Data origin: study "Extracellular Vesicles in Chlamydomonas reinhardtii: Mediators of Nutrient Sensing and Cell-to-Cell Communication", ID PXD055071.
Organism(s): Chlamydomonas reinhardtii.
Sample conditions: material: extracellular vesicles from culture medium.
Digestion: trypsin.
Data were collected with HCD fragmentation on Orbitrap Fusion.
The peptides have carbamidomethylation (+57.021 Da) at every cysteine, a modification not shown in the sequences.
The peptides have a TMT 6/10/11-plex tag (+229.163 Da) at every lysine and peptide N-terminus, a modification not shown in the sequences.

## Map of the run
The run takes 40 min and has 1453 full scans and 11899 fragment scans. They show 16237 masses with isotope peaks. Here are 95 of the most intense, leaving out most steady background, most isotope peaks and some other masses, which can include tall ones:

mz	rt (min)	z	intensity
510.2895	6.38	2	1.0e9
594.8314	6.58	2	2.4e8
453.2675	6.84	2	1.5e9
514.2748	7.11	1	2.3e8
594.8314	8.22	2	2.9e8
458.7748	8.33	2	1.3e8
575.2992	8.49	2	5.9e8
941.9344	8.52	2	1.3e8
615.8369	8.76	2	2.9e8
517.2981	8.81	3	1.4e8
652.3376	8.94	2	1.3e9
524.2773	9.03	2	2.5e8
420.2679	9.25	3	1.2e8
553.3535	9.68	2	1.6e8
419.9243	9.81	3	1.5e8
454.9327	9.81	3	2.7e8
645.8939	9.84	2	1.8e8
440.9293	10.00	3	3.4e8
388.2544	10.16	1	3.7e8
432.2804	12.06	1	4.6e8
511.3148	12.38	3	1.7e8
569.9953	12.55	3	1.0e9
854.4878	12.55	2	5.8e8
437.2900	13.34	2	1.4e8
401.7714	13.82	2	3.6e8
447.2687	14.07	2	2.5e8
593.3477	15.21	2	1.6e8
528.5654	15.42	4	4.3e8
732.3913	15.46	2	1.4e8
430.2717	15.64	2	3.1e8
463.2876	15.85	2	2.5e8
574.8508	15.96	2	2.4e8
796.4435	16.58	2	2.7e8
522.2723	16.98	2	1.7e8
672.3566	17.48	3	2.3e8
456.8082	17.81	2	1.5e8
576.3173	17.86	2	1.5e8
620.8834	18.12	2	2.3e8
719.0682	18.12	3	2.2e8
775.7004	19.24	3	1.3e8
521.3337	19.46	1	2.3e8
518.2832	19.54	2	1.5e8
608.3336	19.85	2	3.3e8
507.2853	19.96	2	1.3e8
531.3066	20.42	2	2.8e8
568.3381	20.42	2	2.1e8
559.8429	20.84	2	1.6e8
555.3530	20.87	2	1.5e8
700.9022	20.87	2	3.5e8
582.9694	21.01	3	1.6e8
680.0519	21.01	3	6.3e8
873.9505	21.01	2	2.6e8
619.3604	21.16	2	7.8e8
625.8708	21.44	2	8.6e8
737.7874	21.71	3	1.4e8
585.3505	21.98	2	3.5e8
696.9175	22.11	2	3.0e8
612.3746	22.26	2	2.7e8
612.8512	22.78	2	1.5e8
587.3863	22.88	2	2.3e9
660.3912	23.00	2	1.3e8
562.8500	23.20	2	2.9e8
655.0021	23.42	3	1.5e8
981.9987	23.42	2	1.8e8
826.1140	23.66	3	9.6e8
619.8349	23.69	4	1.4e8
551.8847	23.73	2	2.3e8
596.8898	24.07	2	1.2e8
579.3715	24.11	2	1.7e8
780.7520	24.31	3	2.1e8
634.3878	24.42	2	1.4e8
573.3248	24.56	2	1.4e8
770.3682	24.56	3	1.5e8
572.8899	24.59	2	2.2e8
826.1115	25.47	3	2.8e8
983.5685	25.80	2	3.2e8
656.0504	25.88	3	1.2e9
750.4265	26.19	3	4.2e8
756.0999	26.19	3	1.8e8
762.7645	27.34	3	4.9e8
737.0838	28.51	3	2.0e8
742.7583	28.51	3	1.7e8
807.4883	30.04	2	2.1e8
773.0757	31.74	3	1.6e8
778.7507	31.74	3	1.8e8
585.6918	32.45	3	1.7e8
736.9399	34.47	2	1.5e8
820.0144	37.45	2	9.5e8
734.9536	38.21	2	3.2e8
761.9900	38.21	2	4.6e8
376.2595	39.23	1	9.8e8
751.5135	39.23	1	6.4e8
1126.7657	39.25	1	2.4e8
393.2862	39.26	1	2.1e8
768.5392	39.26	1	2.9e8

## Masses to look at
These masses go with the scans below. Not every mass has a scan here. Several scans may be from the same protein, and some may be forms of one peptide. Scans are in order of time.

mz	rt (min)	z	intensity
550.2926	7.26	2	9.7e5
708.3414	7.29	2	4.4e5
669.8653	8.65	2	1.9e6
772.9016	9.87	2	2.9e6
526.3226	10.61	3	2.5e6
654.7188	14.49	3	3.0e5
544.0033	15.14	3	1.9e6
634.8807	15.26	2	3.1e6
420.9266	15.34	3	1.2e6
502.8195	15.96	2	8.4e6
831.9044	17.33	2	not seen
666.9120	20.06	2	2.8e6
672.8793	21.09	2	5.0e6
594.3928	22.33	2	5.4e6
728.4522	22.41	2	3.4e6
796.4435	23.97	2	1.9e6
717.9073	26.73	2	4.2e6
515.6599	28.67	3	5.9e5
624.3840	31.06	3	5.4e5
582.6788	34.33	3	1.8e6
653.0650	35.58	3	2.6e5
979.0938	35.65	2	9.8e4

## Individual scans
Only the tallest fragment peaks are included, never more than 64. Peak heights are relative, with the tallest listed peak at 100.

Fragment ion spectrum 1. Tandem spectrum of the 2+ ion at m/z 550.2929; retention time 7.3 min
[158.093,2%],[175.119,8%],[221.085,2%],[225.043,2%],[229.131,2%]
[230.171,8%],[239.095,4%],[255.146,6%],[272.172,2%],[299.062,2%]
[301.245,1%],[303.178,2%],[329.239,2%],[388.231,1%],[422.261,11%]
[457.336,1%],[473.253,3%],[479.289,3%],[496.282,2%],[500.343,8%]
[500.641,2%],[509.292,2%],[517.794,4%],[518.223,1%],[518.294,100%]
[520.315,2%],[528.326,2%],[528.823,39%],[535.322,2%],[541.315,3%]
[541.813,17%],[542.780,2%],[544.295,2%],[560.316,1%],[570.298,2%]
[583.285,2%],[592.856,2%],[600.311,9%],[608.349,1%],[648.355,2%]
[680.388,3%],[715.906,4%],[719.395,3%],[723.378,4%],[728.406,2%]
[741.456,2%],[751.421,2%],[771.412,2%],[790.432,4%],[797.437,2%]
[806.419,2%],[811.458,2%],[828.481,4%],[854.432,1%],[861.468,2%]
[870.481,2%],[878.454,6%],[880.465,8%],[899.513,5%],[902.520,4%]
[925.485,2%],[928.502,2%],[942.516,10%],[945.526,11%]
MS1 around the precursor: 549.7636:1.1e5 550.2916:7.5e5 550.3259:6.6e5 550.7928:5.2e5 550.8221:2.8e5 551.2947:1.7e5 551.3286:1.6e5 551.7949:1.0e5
Marked peaks: y1 (175.119), y4 (388.231), y6 (560.316), y7 (723.378), b6 (854.432), y1-NH3 (158.093), y2-NH3 (229.131), b4-CH4SO (648.355), b5-CH4SO (719.395), b6-CH4SO (790.432), b7-CH4SO (861.468), prec-CH4SO(2+) (518.294), whole tag (230.171)
Rank 1: M[+15.9949]YATAAAR
Match probability: 90%
From: Serine/threonine-protein phosphatase (CHLRE_01g050850v5, A0A2K3E839)

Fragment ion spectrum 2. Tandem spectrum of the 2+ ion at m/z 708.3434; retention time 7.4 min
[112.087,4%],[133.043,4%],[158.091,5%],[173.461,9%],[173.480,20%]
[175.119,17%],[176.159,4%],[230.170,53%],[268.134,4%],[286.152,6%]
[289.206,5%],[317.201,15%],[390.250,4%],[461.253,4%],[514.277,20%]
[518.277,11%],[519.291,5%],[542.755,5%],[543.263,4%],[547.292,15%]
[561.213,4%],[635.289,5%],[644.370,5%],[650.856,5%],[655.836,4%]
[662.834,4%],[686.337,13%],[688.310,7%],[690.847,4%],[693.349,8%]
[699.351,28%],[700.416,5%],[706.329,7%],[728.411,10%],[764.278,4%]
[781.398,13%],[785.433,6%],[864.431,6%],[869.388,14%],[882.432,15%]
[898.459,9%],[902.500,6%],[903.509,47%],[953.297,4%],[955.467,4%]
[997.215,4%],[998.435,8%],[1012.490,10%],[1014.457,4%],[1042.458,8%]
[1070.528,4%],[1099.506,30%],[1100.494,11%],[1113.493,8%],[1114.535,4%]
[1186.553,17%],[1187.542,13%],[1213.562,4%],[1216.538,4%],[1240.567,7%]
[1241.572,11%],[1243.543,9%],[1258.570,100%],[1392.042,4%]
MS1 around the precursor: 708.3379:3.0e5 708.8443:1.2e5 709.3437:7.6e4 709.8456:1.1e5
Marked peaks: y1 (175.119), y5 (635.289), y6 (706.329), y7 (869.388), y8 (998.435), b1 (317.201), b3 (547.292), b5 (781.398), b6 (882.432), b7 (1042.458), b8 (1113.493), b9 (1241.572), y1-NH3 (158.091), y2-NH3 (286.152), y6-H2O (688.310), b6-H2O (864.431), a1 (289.206), a2 (390.250), a3 (519.291), a9 (1213.562), prec-H2O(2+) (699.351), imm. R-NH3 (112.087), imm. C(cam) (133.043), whole tag (230.170)
Rank 1: STEYATCAQR
Match probability: 99%
From: Uncharacterized protein (CHLRE_09g399252v5, A0A2K3DEU9)

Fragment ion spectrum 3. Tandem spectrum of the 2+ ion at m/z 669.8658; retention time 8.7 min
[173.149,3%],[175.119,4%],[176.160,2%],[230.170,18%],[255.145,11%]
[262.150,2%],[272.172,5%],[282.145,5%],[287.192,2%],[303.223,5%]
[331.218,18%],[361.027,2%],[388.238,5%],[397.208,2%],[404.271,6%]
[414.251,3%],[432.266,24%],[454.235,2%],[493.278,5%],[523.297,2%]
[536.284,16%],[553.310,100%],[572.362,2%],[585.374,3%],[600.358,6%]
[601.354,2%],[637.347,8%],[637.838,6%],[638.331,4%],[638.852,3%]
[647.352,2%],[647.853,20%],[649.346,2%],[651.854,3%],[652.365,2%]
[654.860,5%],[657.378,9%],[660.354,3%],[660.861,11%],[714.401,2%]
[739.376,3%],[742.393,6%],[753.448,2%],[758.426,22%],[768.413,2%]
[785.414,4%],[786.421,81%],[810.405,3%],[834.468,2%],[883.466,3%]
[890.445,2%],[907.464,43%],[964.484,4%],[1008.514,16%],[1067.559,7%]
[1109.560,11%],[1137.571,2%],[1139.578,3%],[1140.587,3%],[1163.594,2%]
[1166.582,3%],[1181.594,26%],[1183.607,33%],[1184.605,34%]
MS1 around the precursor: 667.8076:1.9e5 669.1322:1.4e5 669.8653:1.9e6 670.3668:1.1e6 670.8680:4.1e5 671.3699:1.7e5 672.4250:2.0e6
Marked peaks: y1 (175.119), y2 (272.172), y5 (553.310), y7 (739.376), y8 (810.405), y9 (907.464), y9(2+) (454.235), y10 (1008.514), b1 (331.218), b2 (432.266), b4 (600.358), b5 (657.378), b6 (786.421), b7 (883.466), b9 (1067.559), y2-NH3 (255.145), y5-NH3 (536.284), y9-NH3 (890.445), b2-H2O (414.251), b6-H2O (768.413), a1 (303.223), a2 (404.271), a4 (572.362), a6 (758.426), prec-H2O(2+) (660.861), PPS internal (282.145), whole tag (230.170)
Rank 1: TTPAGEPPSPR
Match probability: 99%
From: Serine/threonine-protein phosphatase (CHLRE_01g050850v5, A0A2K3E839)

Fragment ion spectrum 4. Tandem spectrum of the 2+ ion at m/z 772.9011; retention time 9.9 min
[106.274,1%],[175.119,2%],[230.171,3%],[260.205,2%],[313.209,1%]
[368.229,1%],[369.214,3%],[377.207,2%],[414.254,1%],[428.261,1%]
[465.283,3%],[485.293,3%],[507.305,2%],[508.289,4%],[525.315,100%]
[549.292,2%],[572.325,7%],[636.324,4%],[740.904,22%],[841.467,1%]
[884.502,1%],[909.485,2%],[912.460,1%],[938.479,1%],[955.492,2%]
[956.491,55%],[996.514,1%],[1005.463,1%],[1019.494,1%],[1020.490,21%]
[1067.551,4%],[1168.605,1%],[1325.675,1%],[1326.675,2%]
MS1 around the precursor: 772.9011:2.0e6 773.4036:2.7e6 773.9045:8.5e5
Marked peaks: y1 (175.119), y4 (428.261), y5 (525.315), y9 (909.485), y10 (996.514), y11 (1067.551), y12 (1168.605), b1 (377.207), b3 (549.292), b4 (636.324), b8 (1020.490), y5-NH3 (508.289), b2-CH4SO (414.254), b3-CH4SO (485.293), b4-CH4SO (572.325), b7-CH4SO (841.467), b8-CH4SO (956.491), prec-CH4SO(2+) (740.904), whole tag (230.171)
Rank 1: M[+15.9949]TASPTADPPVGR
Match probability: 99%
From: MIR domain-containing protein (CHLRE_16g665450v5, A0A2K3CTW4)

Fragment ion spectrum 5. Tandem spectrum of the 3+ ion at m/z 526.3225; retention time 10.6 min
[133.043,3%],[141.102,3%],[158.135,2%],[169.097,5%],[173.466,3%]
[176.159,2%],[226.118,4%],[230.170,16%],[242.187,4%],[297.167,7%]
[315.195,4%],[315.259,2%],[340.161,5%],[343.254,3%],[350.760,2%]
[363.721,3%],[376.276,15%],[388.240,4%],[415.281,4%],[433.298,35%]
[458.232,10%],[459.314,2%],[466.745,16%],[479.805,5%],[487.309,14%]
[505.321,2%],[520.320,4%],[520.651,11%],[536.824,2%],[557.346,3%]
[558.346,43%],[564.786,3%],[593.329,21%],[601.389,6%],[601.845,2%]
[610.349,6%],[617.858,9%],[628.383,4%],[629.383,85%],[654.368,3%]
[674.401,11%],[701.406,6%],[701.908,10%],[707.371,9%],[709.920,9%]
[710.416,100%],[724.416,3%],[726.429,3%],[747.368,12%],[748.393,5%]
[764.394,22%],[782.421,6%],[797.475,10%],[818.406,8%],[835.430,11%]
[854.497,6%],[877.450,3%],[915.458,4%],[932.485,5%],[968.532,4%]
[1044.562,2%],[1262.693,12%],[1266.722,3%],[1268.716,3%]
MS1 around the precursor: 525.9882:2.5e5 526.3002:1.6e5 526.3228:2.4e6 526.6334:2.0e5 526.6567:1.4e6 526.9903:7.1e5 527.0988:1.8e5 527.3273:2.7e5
Marked peaks: y1 (376.276), y2 (505.321), y4 (748.393), y5 (877.450), y6(2+) (617.858), b1 (343.254), b2(2+) (350.760), b3(2+) (415.281), b4(2+) (479.805), b5(2+) (536.824), y2-H2O (487.309), a1 (315.259), prec-H2O(3+) (520.320), prec-NH3(3+) (520.651), whole tag (230.170)
Rank 1: IKEENEK
Match probability: 90%
From: Uncharacterized protein (CHLRE_14g617900v5, A8HNX3)

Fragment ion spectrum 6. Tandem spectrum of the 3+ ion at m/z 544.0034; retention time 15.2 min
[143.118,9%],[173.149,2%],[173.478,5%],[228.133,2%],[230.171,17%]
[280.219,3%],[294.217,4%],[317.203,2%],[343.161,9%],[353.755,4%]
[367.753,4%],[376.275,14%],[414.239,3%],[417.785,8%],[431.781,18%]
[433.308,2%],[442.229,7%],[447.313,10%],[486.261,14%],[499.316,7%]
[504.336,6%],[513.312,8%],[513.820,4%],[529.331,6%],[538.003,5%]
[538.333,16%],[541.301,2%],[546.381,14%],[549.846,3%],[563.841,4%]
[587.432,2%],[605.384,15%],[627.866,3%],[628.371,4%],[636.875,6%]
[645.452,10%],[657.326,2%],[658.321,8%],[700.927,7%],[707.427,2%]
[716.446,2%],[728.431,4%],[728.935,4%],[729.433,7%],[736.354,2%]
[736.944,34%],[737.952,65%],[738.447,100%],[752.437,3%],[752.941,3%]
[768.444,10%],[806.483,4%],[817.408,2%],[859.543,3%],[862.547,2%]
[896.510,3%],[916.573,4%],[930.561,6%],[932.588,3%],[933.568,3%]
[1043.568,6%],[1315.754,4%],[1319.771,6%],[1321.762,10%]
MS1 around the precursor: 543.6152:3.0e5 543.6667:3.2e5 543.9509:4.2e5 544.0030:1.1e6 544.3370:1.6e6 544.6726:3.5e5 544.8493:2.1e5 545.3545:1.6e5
Marked peaks: y1 (376.275), y2 (504.336), y3 (605.384), y4 (768.444), y5 (896.510), y6 (1043.568), b1 (587.432), b1(2+) (294.217), b2(2+) (367.753), b3 (862.547), b3(2+) (431.781), b4(2+) (513.312), b5(2+) (563.841), b6(2+) (627.866), prec-H2O(3+) (538.003), prec-NH3(3+) (538.333), whole tag (230.171), b6(2+)+i (628.371)
Rank 1: KFQYTQK
Match probability: 99%
From: MIR domain-containing protein (CHLRE_16g665450v5, A0A2K3CTW4)

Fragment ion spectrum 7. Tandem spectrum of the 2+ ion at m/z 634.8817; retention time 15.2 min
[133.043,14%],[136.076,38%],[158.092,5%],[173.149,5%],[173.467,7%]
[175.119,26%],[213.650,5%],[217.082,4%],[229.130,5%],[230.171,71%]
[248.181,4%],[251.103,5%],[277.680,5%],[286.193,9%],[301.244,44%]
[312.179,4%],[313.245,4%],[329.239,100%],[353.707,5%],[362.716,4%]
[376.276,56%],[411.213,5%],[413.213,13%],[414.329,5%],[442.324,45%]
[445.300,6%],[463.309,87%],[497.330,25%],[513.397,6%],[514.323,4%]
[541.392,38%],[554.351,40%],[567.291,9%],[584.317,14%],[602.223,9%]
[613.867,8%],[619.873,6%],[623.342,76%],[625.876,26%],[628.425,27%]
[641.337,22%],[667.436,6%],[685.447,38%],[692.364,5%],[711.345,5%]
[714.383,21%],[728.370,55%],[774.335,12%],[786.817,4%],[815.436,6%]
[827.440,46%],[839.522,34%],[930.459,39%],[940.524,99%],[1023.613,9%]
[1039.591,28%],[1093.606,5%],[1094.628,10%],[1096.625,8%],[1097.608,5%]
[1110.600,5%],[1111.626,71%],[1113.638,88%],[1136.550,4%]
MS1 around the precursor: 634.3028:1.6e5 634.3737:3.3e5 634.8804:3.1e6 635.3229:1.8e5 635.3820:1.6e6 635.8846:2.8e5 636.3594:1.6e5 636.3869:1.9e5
Marked peaks: y1 (175.119), y6 (584.317), y7 (641.337), y8 (728.370), y9 (827.440), y10 (940.524), b1 (329.239), b2 (442.324), b3 (541.392), b4 (628.425), b5 (685.447), b7 (839.522), b9 (1023.613), y1-NH3 (158.092), y2-NH3 (229.130), y4-NH3 (413.213), y6-NH3 (567.291), y8-NH3 (711.345), b5-H2O (667.436), a1 (301.244), a2 (414.329), a3 (513.397), prec-H2O(2+) (625.876), whole tag (230.171)
Rank 1: VLVSGPGPSAR
Match probability: 99%
From: Serine/threonine-protein phosphatase (CHLRE_01g050850v5, A0A2K3E839)

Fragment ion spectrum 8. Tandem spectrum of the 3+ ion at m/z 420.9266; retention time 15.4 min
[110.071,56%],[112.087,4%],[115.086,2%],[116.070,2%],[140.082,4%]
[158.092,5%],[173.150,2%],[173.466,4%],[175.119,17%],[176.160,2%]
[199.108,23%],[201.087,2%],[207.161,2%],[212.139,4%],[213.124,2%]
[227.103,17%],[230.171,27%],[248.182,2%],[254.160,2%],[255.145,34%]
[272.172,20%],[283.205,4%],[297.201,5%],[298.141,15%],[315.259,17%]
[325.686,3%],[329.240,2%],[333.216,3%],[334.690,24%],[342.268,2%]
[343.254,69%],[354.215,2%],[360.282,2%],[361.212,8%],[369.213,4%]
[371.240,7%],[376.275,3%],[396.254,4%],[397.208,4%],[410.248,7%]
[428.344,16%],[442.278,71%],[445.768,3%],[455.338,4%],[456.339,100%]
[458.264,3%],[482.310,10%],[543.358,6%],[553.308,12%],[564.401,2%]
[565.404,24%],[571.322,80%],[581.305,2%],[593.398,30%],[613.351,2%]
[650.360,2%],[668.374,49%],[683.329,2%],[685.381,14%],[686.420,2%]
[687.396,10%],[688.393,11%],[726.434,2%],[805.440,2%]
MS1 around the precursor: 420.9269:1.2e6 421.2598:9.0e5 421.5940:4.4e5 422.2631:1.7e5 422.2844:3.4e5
Marked peaks: y1 (175.119), y2 (272.172), y3 (371.240), y4 (442.278), y5 (571.322), y6 (668.374), y6(2+) (334.690), y7 (805.440), b1 (343.254), b2 (456.339), b3 (593.398), b3(2+) (297.201), b5(2+) (410.248), b6(2+) (445.768), y1-NH3 (158.092), y2-H2O (254.160), y2-NH3 (255.145), y3-NH3 (354.215), y5-H2O (553.308), y6-H2O (650.360), y6-H2O(2+) (325.686), a1 (315.259), a2 (428.344), a3 (565.404), PE-CO internal (199.108), EA internal (201.087), PE internal (227.103), PEA internal (298.141), PEAV internal (397.208), imm. H (110.071), imm. R-NH3 (112.087), whole tag (230.171)
Rank 1: LLHPEAVPR
Match probability: 99%
From: Elongation factor EF-3 (CHLRE_14g615950v5, A0A2K3CXL2)

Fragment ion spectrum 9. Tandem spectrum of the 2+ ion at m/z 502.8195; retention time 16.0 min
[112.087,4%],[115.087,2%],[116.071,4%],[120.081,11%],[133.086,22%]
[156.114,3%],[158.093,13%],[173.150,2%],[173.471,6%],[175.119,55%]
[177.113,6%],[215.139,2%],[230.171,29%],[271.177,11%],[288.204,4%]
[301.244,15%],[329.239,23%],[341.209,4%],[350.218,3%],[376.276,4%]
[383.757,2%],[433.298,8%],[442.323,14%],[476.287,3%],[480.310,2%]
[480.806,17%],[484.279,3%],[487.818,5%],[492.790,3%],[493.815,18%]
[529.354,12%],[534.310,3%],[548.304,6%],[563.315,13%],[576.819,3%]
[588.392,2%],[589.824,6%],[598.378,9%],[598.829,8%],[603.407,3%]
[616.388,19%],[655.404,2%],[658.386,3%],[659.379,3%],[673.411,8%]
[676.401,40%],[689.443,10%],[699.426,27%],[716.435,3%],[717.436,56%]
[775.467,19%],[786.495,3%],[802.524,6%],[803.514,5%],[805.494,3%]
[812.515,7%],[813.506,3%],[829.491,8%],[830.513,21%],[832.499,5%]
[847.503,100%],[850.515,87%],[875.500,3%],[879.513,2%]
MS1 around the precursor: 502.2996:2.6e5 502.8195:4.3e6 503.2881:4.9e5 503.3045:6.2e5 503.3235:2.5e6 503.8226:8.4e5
Marked peaks: y1 (175.119), y2 (288.204), y4 (476.287), y5 (563.315), y6 (676.401), b1 (329.239), b2 (442.323), b3 (529.354), b4 (616.388), b5 (717.436), b6 (830.513), y1-NH3 (158.093), y2-NH3 (271.177), y6-H2O (658.386), y6-NH3 (659.379), b4-H2O (598.378), b5-H2O (699.426), b6-H2O (812.515), a1 (301.244), a4 (588.392), a5 (689.443), a6 (802.524), prec-H2O(2+) (493.815), TL internal (215.139), imm. R-NH3 (112.087), whole tag (230.171)
Rank 1: VLSSTLR
Match probability: 99%
From: SM/Sec1-family protein (CHLRE_11g467699v5, A0A2K3D7R4)

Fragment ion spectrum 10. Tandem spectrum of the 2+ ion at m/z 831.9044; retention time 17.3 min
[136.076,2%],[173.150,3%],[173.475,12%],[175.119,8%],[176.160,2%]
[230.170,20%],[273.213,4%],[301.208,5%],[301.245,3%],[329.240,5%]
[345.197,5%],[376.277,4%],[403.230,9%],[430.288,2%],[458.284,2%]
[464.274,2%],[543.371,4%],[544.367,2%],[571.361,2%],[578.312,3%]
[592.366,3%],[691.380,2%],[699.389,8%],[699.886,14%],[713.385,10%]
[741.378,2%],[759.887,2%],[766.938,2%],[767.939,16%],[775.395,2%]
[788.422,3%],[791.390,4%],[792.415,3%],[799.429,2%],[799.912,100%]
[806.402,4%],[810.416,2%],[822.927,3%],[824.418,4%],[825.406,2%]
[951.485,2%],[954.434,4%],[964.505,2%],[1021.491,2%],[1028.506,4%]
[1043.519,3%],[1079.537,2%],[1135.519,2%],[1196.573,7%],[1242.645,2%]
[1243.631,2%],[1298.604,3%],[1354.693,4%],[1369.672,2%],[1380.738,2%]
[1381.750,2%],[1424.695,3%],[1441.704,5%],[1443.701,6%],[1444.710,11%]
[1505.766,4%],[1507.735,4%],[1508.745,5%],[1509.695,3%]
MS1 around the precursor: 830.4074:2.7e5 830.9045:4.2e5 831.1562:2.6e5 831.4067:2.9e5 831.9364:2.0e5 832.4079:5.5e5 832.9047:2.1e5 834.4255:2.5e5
Marked peaks: y1 (175.119), y3 (403.230), y7 (775.395), b1 (301.208), b2 (464.274), b3 (578.312), b4 (741.378), y9-CH4SO (1021.491), y11-CH4SO (1298.604), b5-CH4SO (824.418), b9-CH4SO (1196.573), b11-CH4SO (1424.695), a1 (273.213), a4 (713.385), imm. Y (136.076), whole tag (230.170)
Rank 1: AYNYM[+15.9949]GSLDVER
Match probability: 90%
From: MIR domain-containing protein (CHLRE_16g665450v5, A0A2K3CTW4)

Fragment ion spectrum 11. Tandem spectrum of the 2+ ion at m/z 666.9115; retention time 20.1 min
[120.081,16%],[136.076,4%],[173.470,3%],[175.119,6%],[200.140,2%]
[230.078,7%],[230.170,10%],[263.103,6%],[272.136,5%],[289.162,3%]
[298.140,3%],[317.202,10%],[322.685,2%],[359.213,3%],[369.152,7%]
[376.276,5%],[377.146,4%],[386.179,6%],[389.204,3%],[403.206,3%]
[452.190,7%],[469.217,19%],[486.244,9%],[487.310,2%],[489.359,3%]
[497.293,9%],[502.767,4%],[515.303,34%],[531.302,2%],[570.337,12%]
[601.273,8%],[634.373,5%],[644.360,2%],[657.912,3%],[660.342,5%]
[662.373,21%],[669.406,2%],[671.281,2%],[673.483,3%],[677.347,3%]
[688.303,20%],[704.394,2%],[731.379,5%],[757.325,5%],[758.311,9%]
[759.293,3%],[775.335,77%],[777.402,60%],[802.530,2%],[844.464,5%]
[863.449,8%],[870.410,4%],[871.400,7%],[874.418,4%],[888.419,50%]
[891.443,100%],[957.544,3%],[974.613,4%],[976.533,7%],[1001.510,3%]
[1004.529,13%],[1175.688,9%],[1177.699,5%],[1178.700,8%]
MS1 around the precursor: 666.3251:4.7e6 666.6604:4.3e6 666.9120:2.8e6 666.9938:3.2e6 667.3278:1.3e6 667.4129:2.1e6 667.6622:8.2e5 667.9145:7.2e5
Marked peaks: y1 (376.276), y2 (489.359), y4 (673.483), y5 (802.530), y7 (974.613), b1 (359.213), b3 (531.302), b4 (660.342), b5 (731.379), b6 (844.464), b7 (957.544), prec-H2O(2+) (657.912), whole tag (230.170)
Rank 1: ETAEAILK
Match probability: 90%
From: Elongation factor EF-3 (CHLRE_14g615950v5, A0A2K3CXL2)

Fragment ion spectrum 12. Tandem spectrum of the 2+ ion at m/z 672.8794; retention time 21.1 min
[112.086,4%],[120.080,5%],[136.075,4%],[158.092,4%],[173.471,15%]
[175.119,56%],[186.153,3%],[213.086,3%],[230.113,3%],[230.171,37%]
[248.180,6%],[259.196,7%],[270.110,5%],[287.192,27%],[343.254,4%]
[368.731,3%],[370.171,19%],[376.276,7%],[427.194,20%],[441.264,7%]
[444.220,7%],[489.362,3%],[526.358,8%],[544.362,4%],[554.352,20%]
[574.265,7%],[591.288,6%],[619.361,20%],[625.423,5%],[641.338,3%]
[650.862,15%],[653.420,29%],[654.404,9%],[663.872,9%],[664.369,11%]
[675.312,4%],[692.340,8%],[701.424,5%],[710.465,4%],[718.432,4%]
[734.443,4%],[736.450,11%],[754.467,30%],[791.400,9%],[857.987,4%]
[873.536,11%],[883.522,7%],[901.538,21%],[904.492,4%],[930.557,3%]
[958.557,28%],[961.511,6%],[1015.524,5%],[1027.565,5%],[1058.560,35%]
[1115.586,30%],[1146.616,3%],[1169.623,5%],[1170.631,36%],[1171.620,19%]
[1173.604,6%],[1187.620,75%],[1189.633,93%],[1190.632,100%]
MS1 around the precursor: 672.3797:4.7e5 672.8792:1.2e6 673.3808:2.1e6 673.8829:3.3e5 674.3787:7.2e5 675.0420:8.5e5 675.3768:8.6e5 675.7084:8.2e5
Marked peaks: y1 (175.119), y4 (444.220), y5 (591.288), y6 (692.340), y7 (791.400), y8 (904.492), y9 (961.511), y10 (1058.560), b1 (287.192), b3 (441.264), b4 (554.352), b5 (653.420), b6 (754.467), b7 (901.538), b8 (958.557), b10 (1170.631), y1-NH3 (158.092), y3-NH3 (370.171), y4-NH3 (427.194), y5-NH3 (574.265), y6-NH3 (675.312), b6-H2O (736.450), b7-H2O (883.522), a1 (259.196), a4 (526.358), a5 (625.423), a7 (873.536), a8 (930.557), prec-H2O(2+) (663.872), prec-NH3(2+) (664.369), PD internal (213.086), GPD internal (270.110), imm. R-NH3 (112.086), imm. F (120.080), whole tag (230.171)
Rank 1: GPGLVTFGPDR
Match probability: 99%
From: Serine/threonine-protein phosphatase (CHLRE_01g050850v5, A0A2K3E839)

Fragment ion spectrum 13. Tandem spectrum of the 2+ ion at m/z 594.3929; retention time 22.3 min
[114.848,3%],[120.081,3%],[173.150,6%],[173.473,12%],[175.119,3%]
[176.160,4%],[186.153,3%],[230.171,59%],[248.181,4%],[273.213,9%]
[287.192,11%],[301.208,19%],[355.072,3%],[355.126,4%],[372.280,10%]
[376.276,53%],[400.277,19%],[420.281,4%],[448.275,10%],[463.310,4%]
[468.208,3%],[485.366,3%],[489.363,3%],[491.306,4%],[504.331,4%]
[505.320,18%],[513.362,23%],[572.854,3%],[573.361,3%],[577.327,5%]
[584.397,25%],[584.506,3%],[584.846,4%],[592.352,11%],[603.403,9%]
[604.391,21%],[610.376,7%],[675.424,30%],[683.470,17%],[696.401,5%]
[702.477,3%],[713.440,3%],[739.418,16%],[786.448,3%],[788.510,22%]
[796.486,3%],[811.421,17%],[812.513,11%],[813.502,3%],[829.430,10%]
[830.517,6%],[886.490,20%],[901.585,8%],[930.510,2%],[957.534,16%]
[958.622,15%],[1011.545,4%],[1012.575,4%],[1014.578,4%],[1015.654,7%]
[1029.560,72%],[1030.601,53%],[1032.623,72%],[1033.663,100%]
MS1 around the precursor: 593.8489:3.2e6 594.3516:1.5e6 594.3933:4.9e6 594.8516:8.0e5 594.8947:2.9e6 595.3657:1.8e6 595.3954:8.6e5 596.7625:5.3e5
Marked peaks: y1 (376.276), y2 (505.320), y3 (604.391), y4 (675.424), y5 (788.510), y6 (901.585), b1 (287.192), b2 (400.277), b3 (513.362), b4 (584.397), b5 (683.470), b6 (812.513), a2 (372.280), a3 (485.366), whole tag (230.171)
Rank 1: GLLAVEK
Match probability: 99%
From: MIR domain-containing protein (CHLRE_16g665450v5, A0A2K3CTW4)

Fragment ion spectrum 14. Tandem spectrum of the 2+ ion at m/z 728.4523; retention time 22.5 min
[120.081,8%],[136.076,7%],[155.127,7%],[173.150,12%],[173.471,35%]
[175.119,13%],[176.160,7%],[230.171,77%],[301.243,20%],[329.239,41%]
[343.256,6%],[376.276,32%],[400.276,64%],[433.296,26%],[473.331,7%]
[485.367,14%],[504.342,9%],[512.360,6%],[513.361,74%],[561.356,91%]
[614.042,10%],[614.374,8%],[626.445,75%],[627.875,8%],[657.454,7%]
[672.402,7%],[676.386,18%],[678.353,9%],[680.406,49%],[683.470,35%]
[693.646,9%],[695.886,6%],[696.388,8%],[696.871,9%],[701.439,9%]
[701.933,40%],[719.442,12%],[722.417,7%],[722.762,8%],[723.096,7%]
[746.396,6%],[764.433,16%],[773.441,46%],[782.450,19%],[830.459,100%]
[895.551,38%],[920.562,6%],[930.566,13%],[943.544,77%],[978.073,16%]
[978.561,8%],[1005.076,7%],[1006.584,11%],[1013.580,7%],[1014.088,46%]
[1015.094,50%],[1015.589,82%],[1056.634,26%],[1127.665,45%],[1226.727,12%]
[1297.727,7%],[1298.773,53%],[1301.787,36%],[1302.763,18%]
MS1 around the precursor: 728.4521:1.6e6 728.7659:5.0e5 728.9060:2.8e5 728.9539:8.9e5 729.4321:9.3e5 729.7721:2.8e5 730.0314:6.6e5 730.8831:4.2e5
Marked peaks: y1 (376.276), y2 (433.296), y3 (504.342), y4 (561.356), y5 (676.386), y6 (773.441), y7 (830.459), y8 (943.544), y9 (1056.634), y10 (1127.665), b1 (329.239), b2 (400.276), b3 (513.361), b4 (626.445), b5 (683.470), b7 (895.551), b9-NH3 (1006.584), a1 (301.243), a3 (485.367), prec-H2O(2+) (719.442), whole tag (230.171)
Rank 1: VAILGPN[+0.9840]GAGK
Match probability: 50%
Alternatives: VAIIGPN[+0.9840]GAGK (50%)
Mass alone cannot separate the I and L versions.
From: Elongation factor EF-3 (CHLRE_14g615950v5, A0A2K3CXL2)

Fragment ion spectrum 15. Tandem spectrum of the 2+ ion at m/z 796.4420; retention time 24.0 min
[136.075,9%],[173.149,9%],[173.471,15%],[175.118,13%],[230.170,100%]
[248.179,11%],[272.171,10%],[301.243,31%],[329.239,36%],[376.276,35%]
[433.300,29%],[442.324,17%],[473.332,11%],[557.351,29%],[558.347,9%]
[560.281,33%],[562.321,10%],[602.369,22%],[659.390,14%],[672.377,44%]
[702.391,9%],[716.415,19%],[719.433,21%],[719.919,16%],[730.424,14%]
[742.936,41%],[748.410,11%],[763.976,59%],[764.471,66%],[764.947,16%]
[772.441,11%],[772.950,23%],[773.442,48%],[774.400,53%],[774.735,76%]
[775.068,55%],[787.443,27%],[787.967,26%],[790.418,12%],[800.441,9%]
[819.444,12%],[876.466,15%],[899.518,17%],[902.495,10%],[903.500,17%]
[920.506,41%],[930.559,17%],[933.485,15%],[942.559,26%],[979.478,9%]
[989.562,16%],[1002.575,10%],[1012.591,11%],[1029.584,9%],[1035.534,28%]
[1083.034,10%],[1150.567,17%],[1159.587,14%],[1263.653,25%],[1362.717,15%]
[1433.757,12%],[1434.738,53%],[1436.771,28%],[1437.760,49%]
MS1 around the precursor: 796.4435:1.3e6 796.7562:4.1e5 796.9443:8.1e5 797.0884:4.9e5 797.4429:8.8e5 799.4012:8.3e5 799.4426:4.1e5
Marked peaks: y1 (376.276), y2 (433.300), y4 (659.390), y5 (716.415), y6 (773.442), y7 (920.506), y8 (1035.534), y9 (1150.567), y10 (1263.653), b1 (329.239), b2 (442.324), b3 (557.351), b4 (672.377), b5 (819.444), b6 (876.466), b7 (933.485), b9 (1159.587), y7-H2O (902.495), a1 (301.243), prec-H2O(2+) (787.443), whole tag (230.170)
Rank 1: VLDDFGGPEGK
Match probability: 99%
From: SM/Sec1-family protein (CHLRE_11g467699v5, A0A2K3D7R4)

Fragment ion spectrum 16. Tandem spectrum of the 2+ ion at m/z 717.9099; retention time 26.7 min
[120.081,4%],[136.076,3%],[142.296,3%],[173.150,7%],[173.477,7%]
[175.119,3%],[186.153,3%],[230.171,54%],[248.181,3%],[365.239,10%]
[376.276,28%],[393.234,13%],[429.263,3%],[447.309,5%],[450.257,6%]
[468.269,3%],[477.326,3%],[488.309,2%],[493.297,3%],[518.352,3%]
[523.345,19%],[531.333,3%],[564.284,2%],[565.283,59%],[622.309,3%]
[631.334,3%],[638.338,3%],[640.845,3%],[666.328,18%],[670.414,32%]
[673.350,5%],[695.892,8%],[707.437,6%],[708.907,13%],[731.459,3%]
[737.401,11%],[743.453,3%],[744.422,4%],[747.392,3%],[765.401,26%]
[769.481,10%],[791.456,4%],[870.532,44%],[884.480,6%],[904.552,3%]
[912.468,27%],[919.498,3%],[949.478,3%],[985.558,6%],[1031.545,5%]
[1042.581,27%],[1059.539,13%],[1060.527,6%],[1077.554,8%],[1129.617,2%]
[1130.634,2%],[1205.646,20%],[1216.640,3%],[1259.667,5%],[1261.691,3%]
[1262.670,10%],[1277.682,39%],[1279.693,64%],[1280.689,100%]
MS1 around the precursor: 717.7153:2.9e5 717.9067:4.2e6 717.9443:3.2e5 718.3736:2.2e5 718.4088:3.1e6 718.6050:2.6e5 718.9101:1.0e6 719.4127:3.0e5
Marked peaks: y1 (376.276), y2 (523.345), y3 (670.414), y4 (769.481), y5 (870.532), y6 (985.558), y7 (1042.581), b1 (393.234), b2 (450.257), b3 (565.283), b4 (666.328), b5 (765.401), b6 (912.468), b7 (1059.539), b5-H2O (747.392), a1 (365.239), a4 (638.338), a5 (737.401), a7 (1031.545), prec-H2O(2+) (708.907), imm. F (120.081), imm. Y (136.076), whole tag (230.171)
Rank 1: YGDTVFFK
Match probability: 99%
From: MIR domain-containing protein (CHLRE_16g665450v5, A0A2K3CTW4)

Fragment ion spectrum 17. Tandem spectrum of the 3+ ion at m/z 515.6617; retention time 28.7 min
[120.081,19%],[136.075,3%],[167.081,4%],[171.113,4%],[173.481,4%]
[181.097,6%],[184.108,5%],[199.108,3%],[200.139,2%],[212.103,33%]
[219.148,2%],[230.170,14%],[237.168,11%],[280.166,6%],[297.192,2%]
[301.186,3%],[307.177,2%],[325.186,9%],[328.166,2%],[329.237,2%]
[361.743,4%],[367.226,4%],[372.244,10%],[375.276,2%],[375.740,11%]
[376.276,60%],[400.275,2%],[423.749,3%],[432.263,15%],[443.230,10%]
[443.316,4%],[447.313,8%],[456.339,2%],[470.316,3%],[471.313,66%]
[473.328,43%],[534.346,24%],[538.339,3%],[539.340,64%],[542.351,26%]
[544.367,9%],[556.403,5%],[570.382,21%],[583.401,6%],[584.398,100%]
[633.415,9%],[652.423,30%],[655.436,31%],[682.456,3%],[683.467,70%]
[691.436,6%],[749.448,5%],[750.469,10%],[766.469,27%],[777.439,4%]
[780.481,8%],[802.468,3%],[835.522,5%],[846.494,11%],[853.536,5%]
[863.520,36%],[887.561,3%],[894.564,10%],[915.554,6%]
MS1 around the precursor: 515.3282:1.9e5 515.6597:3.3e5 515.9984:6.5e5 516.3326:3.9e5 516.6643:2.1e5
Marked peaks: y1 (376.276), y2 (473.328), y2(2+) (237.168), y3 (544.367), y4 (691.436), b1 (329.237), b2 (400.275), b3 (471.313), b4 (542.351), b5 (655.436), b7 (853.536), b7-H2O (835.522), a3 (443.316), imm. F (120.081), whole tag (230.170)
Rank 1: VAAALPTFAPK via the M+1 peak
Match probability: 99%
From: VWFA domain-containing protein (CHLRE_13g589450v5, A0A2K3D0Z6)

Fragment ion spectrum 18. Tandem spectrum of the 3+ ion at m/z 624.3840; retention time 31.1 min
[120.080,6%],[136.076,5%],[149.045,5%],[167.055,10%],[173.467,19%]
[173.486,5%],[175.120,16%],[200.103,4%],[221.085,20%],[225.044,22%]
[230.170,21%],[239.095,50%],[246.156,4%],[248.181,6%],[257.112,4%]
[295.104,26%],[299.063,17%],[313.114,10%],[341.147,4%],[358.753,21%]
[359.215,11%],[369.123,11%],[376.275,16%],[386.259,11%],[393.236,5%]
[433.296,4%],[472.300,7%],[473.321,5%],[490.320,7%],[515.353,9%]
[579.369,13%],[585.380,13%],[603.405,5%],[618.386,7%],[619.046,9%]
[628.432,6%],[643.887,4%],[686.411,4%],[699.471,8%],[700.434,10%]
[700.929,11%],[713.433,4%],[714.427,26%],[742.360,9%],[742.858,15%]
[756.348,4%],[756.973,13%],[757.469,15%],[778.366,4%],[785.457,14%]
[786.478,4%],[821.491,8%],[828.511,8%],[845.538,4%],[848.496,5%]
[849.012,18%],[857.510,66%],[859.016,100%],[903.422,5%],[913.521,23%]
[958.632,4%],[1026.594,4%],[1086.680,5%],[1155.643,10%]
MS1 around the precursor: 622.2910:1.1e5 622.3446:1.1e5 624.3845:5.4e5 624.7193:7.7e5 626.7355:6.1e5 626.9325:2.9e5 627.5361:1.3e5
Marked peaks: y1 (175.120), y4(2+) (358.753), y5 (845.538), y6 (958.632), y7 (1086.680), y8(2+) (579.369), y9(2+) (643.887), y10(2+) (700.434), y11(2+) (756.973), b1 (359.215), b2 (472.300), b3 (585.380), b4 (714.427), b5 (785.457), b6 (913.521), b7 (1026.594), b8 (1155.643), b11(2+) (849.012), y2-NH3 (515.353), y3-NH3 (628.432), y4-NH3 (699.471), y5-NH3 (828.511), a5 (757.469), prec-H2O(3+) (618.386), whole tag (230.170)
Rank 1: ELLEAQLEALKR
Match probability: 99%
From: Protein kinase domain-containing protein (CHLRE_03g154250v5, A0A2K3DVW7)

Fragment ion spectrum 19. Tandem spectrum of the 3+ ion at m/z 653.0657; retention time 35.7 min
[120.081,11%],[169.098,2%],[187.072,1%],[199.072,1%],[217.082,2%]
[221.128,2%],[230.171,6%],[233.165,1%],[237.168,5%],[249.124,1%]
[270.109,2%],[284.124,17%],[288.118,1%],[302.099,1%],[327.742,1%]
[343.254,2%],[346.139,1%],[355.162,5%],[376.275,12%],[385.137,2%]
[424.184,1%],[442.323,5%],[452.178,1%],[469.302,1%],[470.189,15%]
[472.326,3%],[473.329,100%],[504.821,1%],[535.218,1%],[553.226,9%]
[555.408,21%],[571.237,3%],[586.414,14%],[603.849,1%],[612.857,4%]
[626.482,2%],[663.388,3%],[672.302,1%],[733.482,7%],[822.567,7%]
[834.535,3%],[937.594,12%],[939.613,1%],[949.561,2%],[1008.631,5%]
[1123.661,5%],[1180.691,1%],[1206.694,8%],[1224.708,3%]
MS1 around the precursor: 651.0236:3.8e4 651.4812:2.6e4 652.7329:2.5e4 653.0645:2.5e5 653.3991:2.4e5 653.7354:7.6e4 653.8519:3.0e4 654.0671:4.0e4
Marked peaks: y1 (376.275), y2 (473.329), y2(2+) (237.168), y3 (586.414), y4 (733.482), y5 (834.535), y6 (949.561), b1 (343.254), b2 (442.323), b3 (555.408), b6 (822.567), b7 (937.594), b8 (1008.631), b9 (1123.661), b10 (1224.708), b10-H2O (1206.694), PA internal (169.098), AD internal (187.072), DT-H2O internal (199.072), DT internal (217.082), TF-CO internal (221.128), TF internal (249.124), ADT-H2O internal (270.109), PAD internal (284.124), ADT internal (288.118), DAD internal (302.099), PADA internal (355.162), PADAD internal (470.189), PADADT internal (571.237), imm. F (120.081), whole tag (230.171)
Rank 1: LVLVPADADTFLPK
Match probability: 99%
From: Elongation factor EF-3 (CHLRE_14g615950v5, A0A2K3CXL2)

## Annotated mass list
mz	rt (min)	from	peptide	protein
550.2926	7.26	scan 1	M[+15.9949]YATAAAR	Serine/threonine-protein phosphatase (A0A2K3E839)
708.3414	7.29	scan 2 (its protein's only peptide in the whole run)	STEYATCAQR	Uncharacterized protein (A0A2K3DEU9) (rests on one peptide)
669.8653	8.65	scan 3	TTPAGEPPSPR	Serine/threonine-protein phosphatase (A0A2K3E839)
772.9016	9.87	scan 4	M[+15.9949]TASPTADPPVGR	MIR domain-containing protein (A0A2K3CTW4)
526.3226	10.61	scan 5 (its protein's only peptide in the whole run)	IKEENEK	Uncharacterized protein (A8HNX3) (rests on one peptide)
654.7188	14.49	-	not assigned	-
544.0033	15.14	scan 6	KFQYTQK	MIR domain-containing protein (A0A2K3CTW4)
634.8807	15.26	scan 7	VLVSGPGPSAR	Serine/threonine-protein phosphatase (A0A2K3E839)
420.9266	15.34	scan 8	LLHPEAVPR	Elongation factor EF-3 (A0A2K3CXL2)
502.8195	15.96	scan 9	VLSSTLR	SM/Sec1-family protein (A0A2K3D7R4)
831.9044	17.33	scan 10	AYNYM[+15.9949]GSLDVER	MIR domain-containing protein (A0A2K3CTW4)
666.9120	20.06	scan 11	ETAEAILK	Elongation factor EF-3 (A0A2K3CXL2)
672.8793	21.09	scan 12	GPGLVTFGPDR	Serine/threonine-protein phosphatase (A0A2K3E839)
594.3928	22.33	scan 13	GLLAVEK	MIR domain-containing protein (A0A2K3CTW4)
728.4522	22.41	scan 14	VAILGPN[+0.9840]GAGK (I or L uncertain)	Elongation factor EF-3 (A0A2K3CXL2)
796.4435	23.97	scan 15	VLDDFGGPEGK	SM/Sec1-family protein (A0A2K3D7R4)
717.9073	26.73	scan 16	YGDTVFFK	MIR domain-containing protein (A0A2K3CTW4)
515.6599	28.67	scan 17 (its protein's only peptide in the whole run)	VAAALPTFAPK via the M+1 peak	VWFA domain-containing protein (A0A2K3D0Z6) (rests on one peptide)
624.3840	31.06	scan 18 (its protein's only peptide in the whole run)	ELLEAQLEALKR	Protein kinase domain-containing protein (A0A2K3DVW7) (rests on one peptide)
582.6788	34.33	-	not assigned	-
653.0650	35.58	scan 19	LVLVPADADTFLPK	Elongation factor EF-3 (A0A2K3CXL2)
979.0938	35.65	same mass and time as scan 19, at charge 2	LVLVPADADTFLPK	Elongation factor EF-3 (A0A2K3CXL2)

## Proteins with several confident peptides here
- Scans 1, 3, 7 and 12: 4 peptides of Serine/threonine-protein phosphatase (CHLRE_01g050850v5, A0A2K3E839). These scans cover residues 98-108, 152-162, 216-223 and 758-768 of its 890 residues.
- Scans 4, 6, 10, 13 and 16: 5 peptides of MIR domain-containing protein (CHLRE_16g665450v5, A0A2K3CTW4). These scans cover residues 17-24, 76-82, 1360-1371 and 1600-1619 of its 3210 residues.
- Scans 8, 11, 14 and 19: 4 peptides of Elongation factor EF-3 (CHLRE_14g615950v5, A0A2K3CXL2). These scans cover residues 199-207, 301-308, 354-367 and 793-803 of its 1073 residues.
- Scans 9 and 15: 2 peptides of SM/Sec1-family protein (CHLRE_11g467699v5, A0A2K3D7R4). These scans cover residues 40-46 and 86-96 of its 629 residues.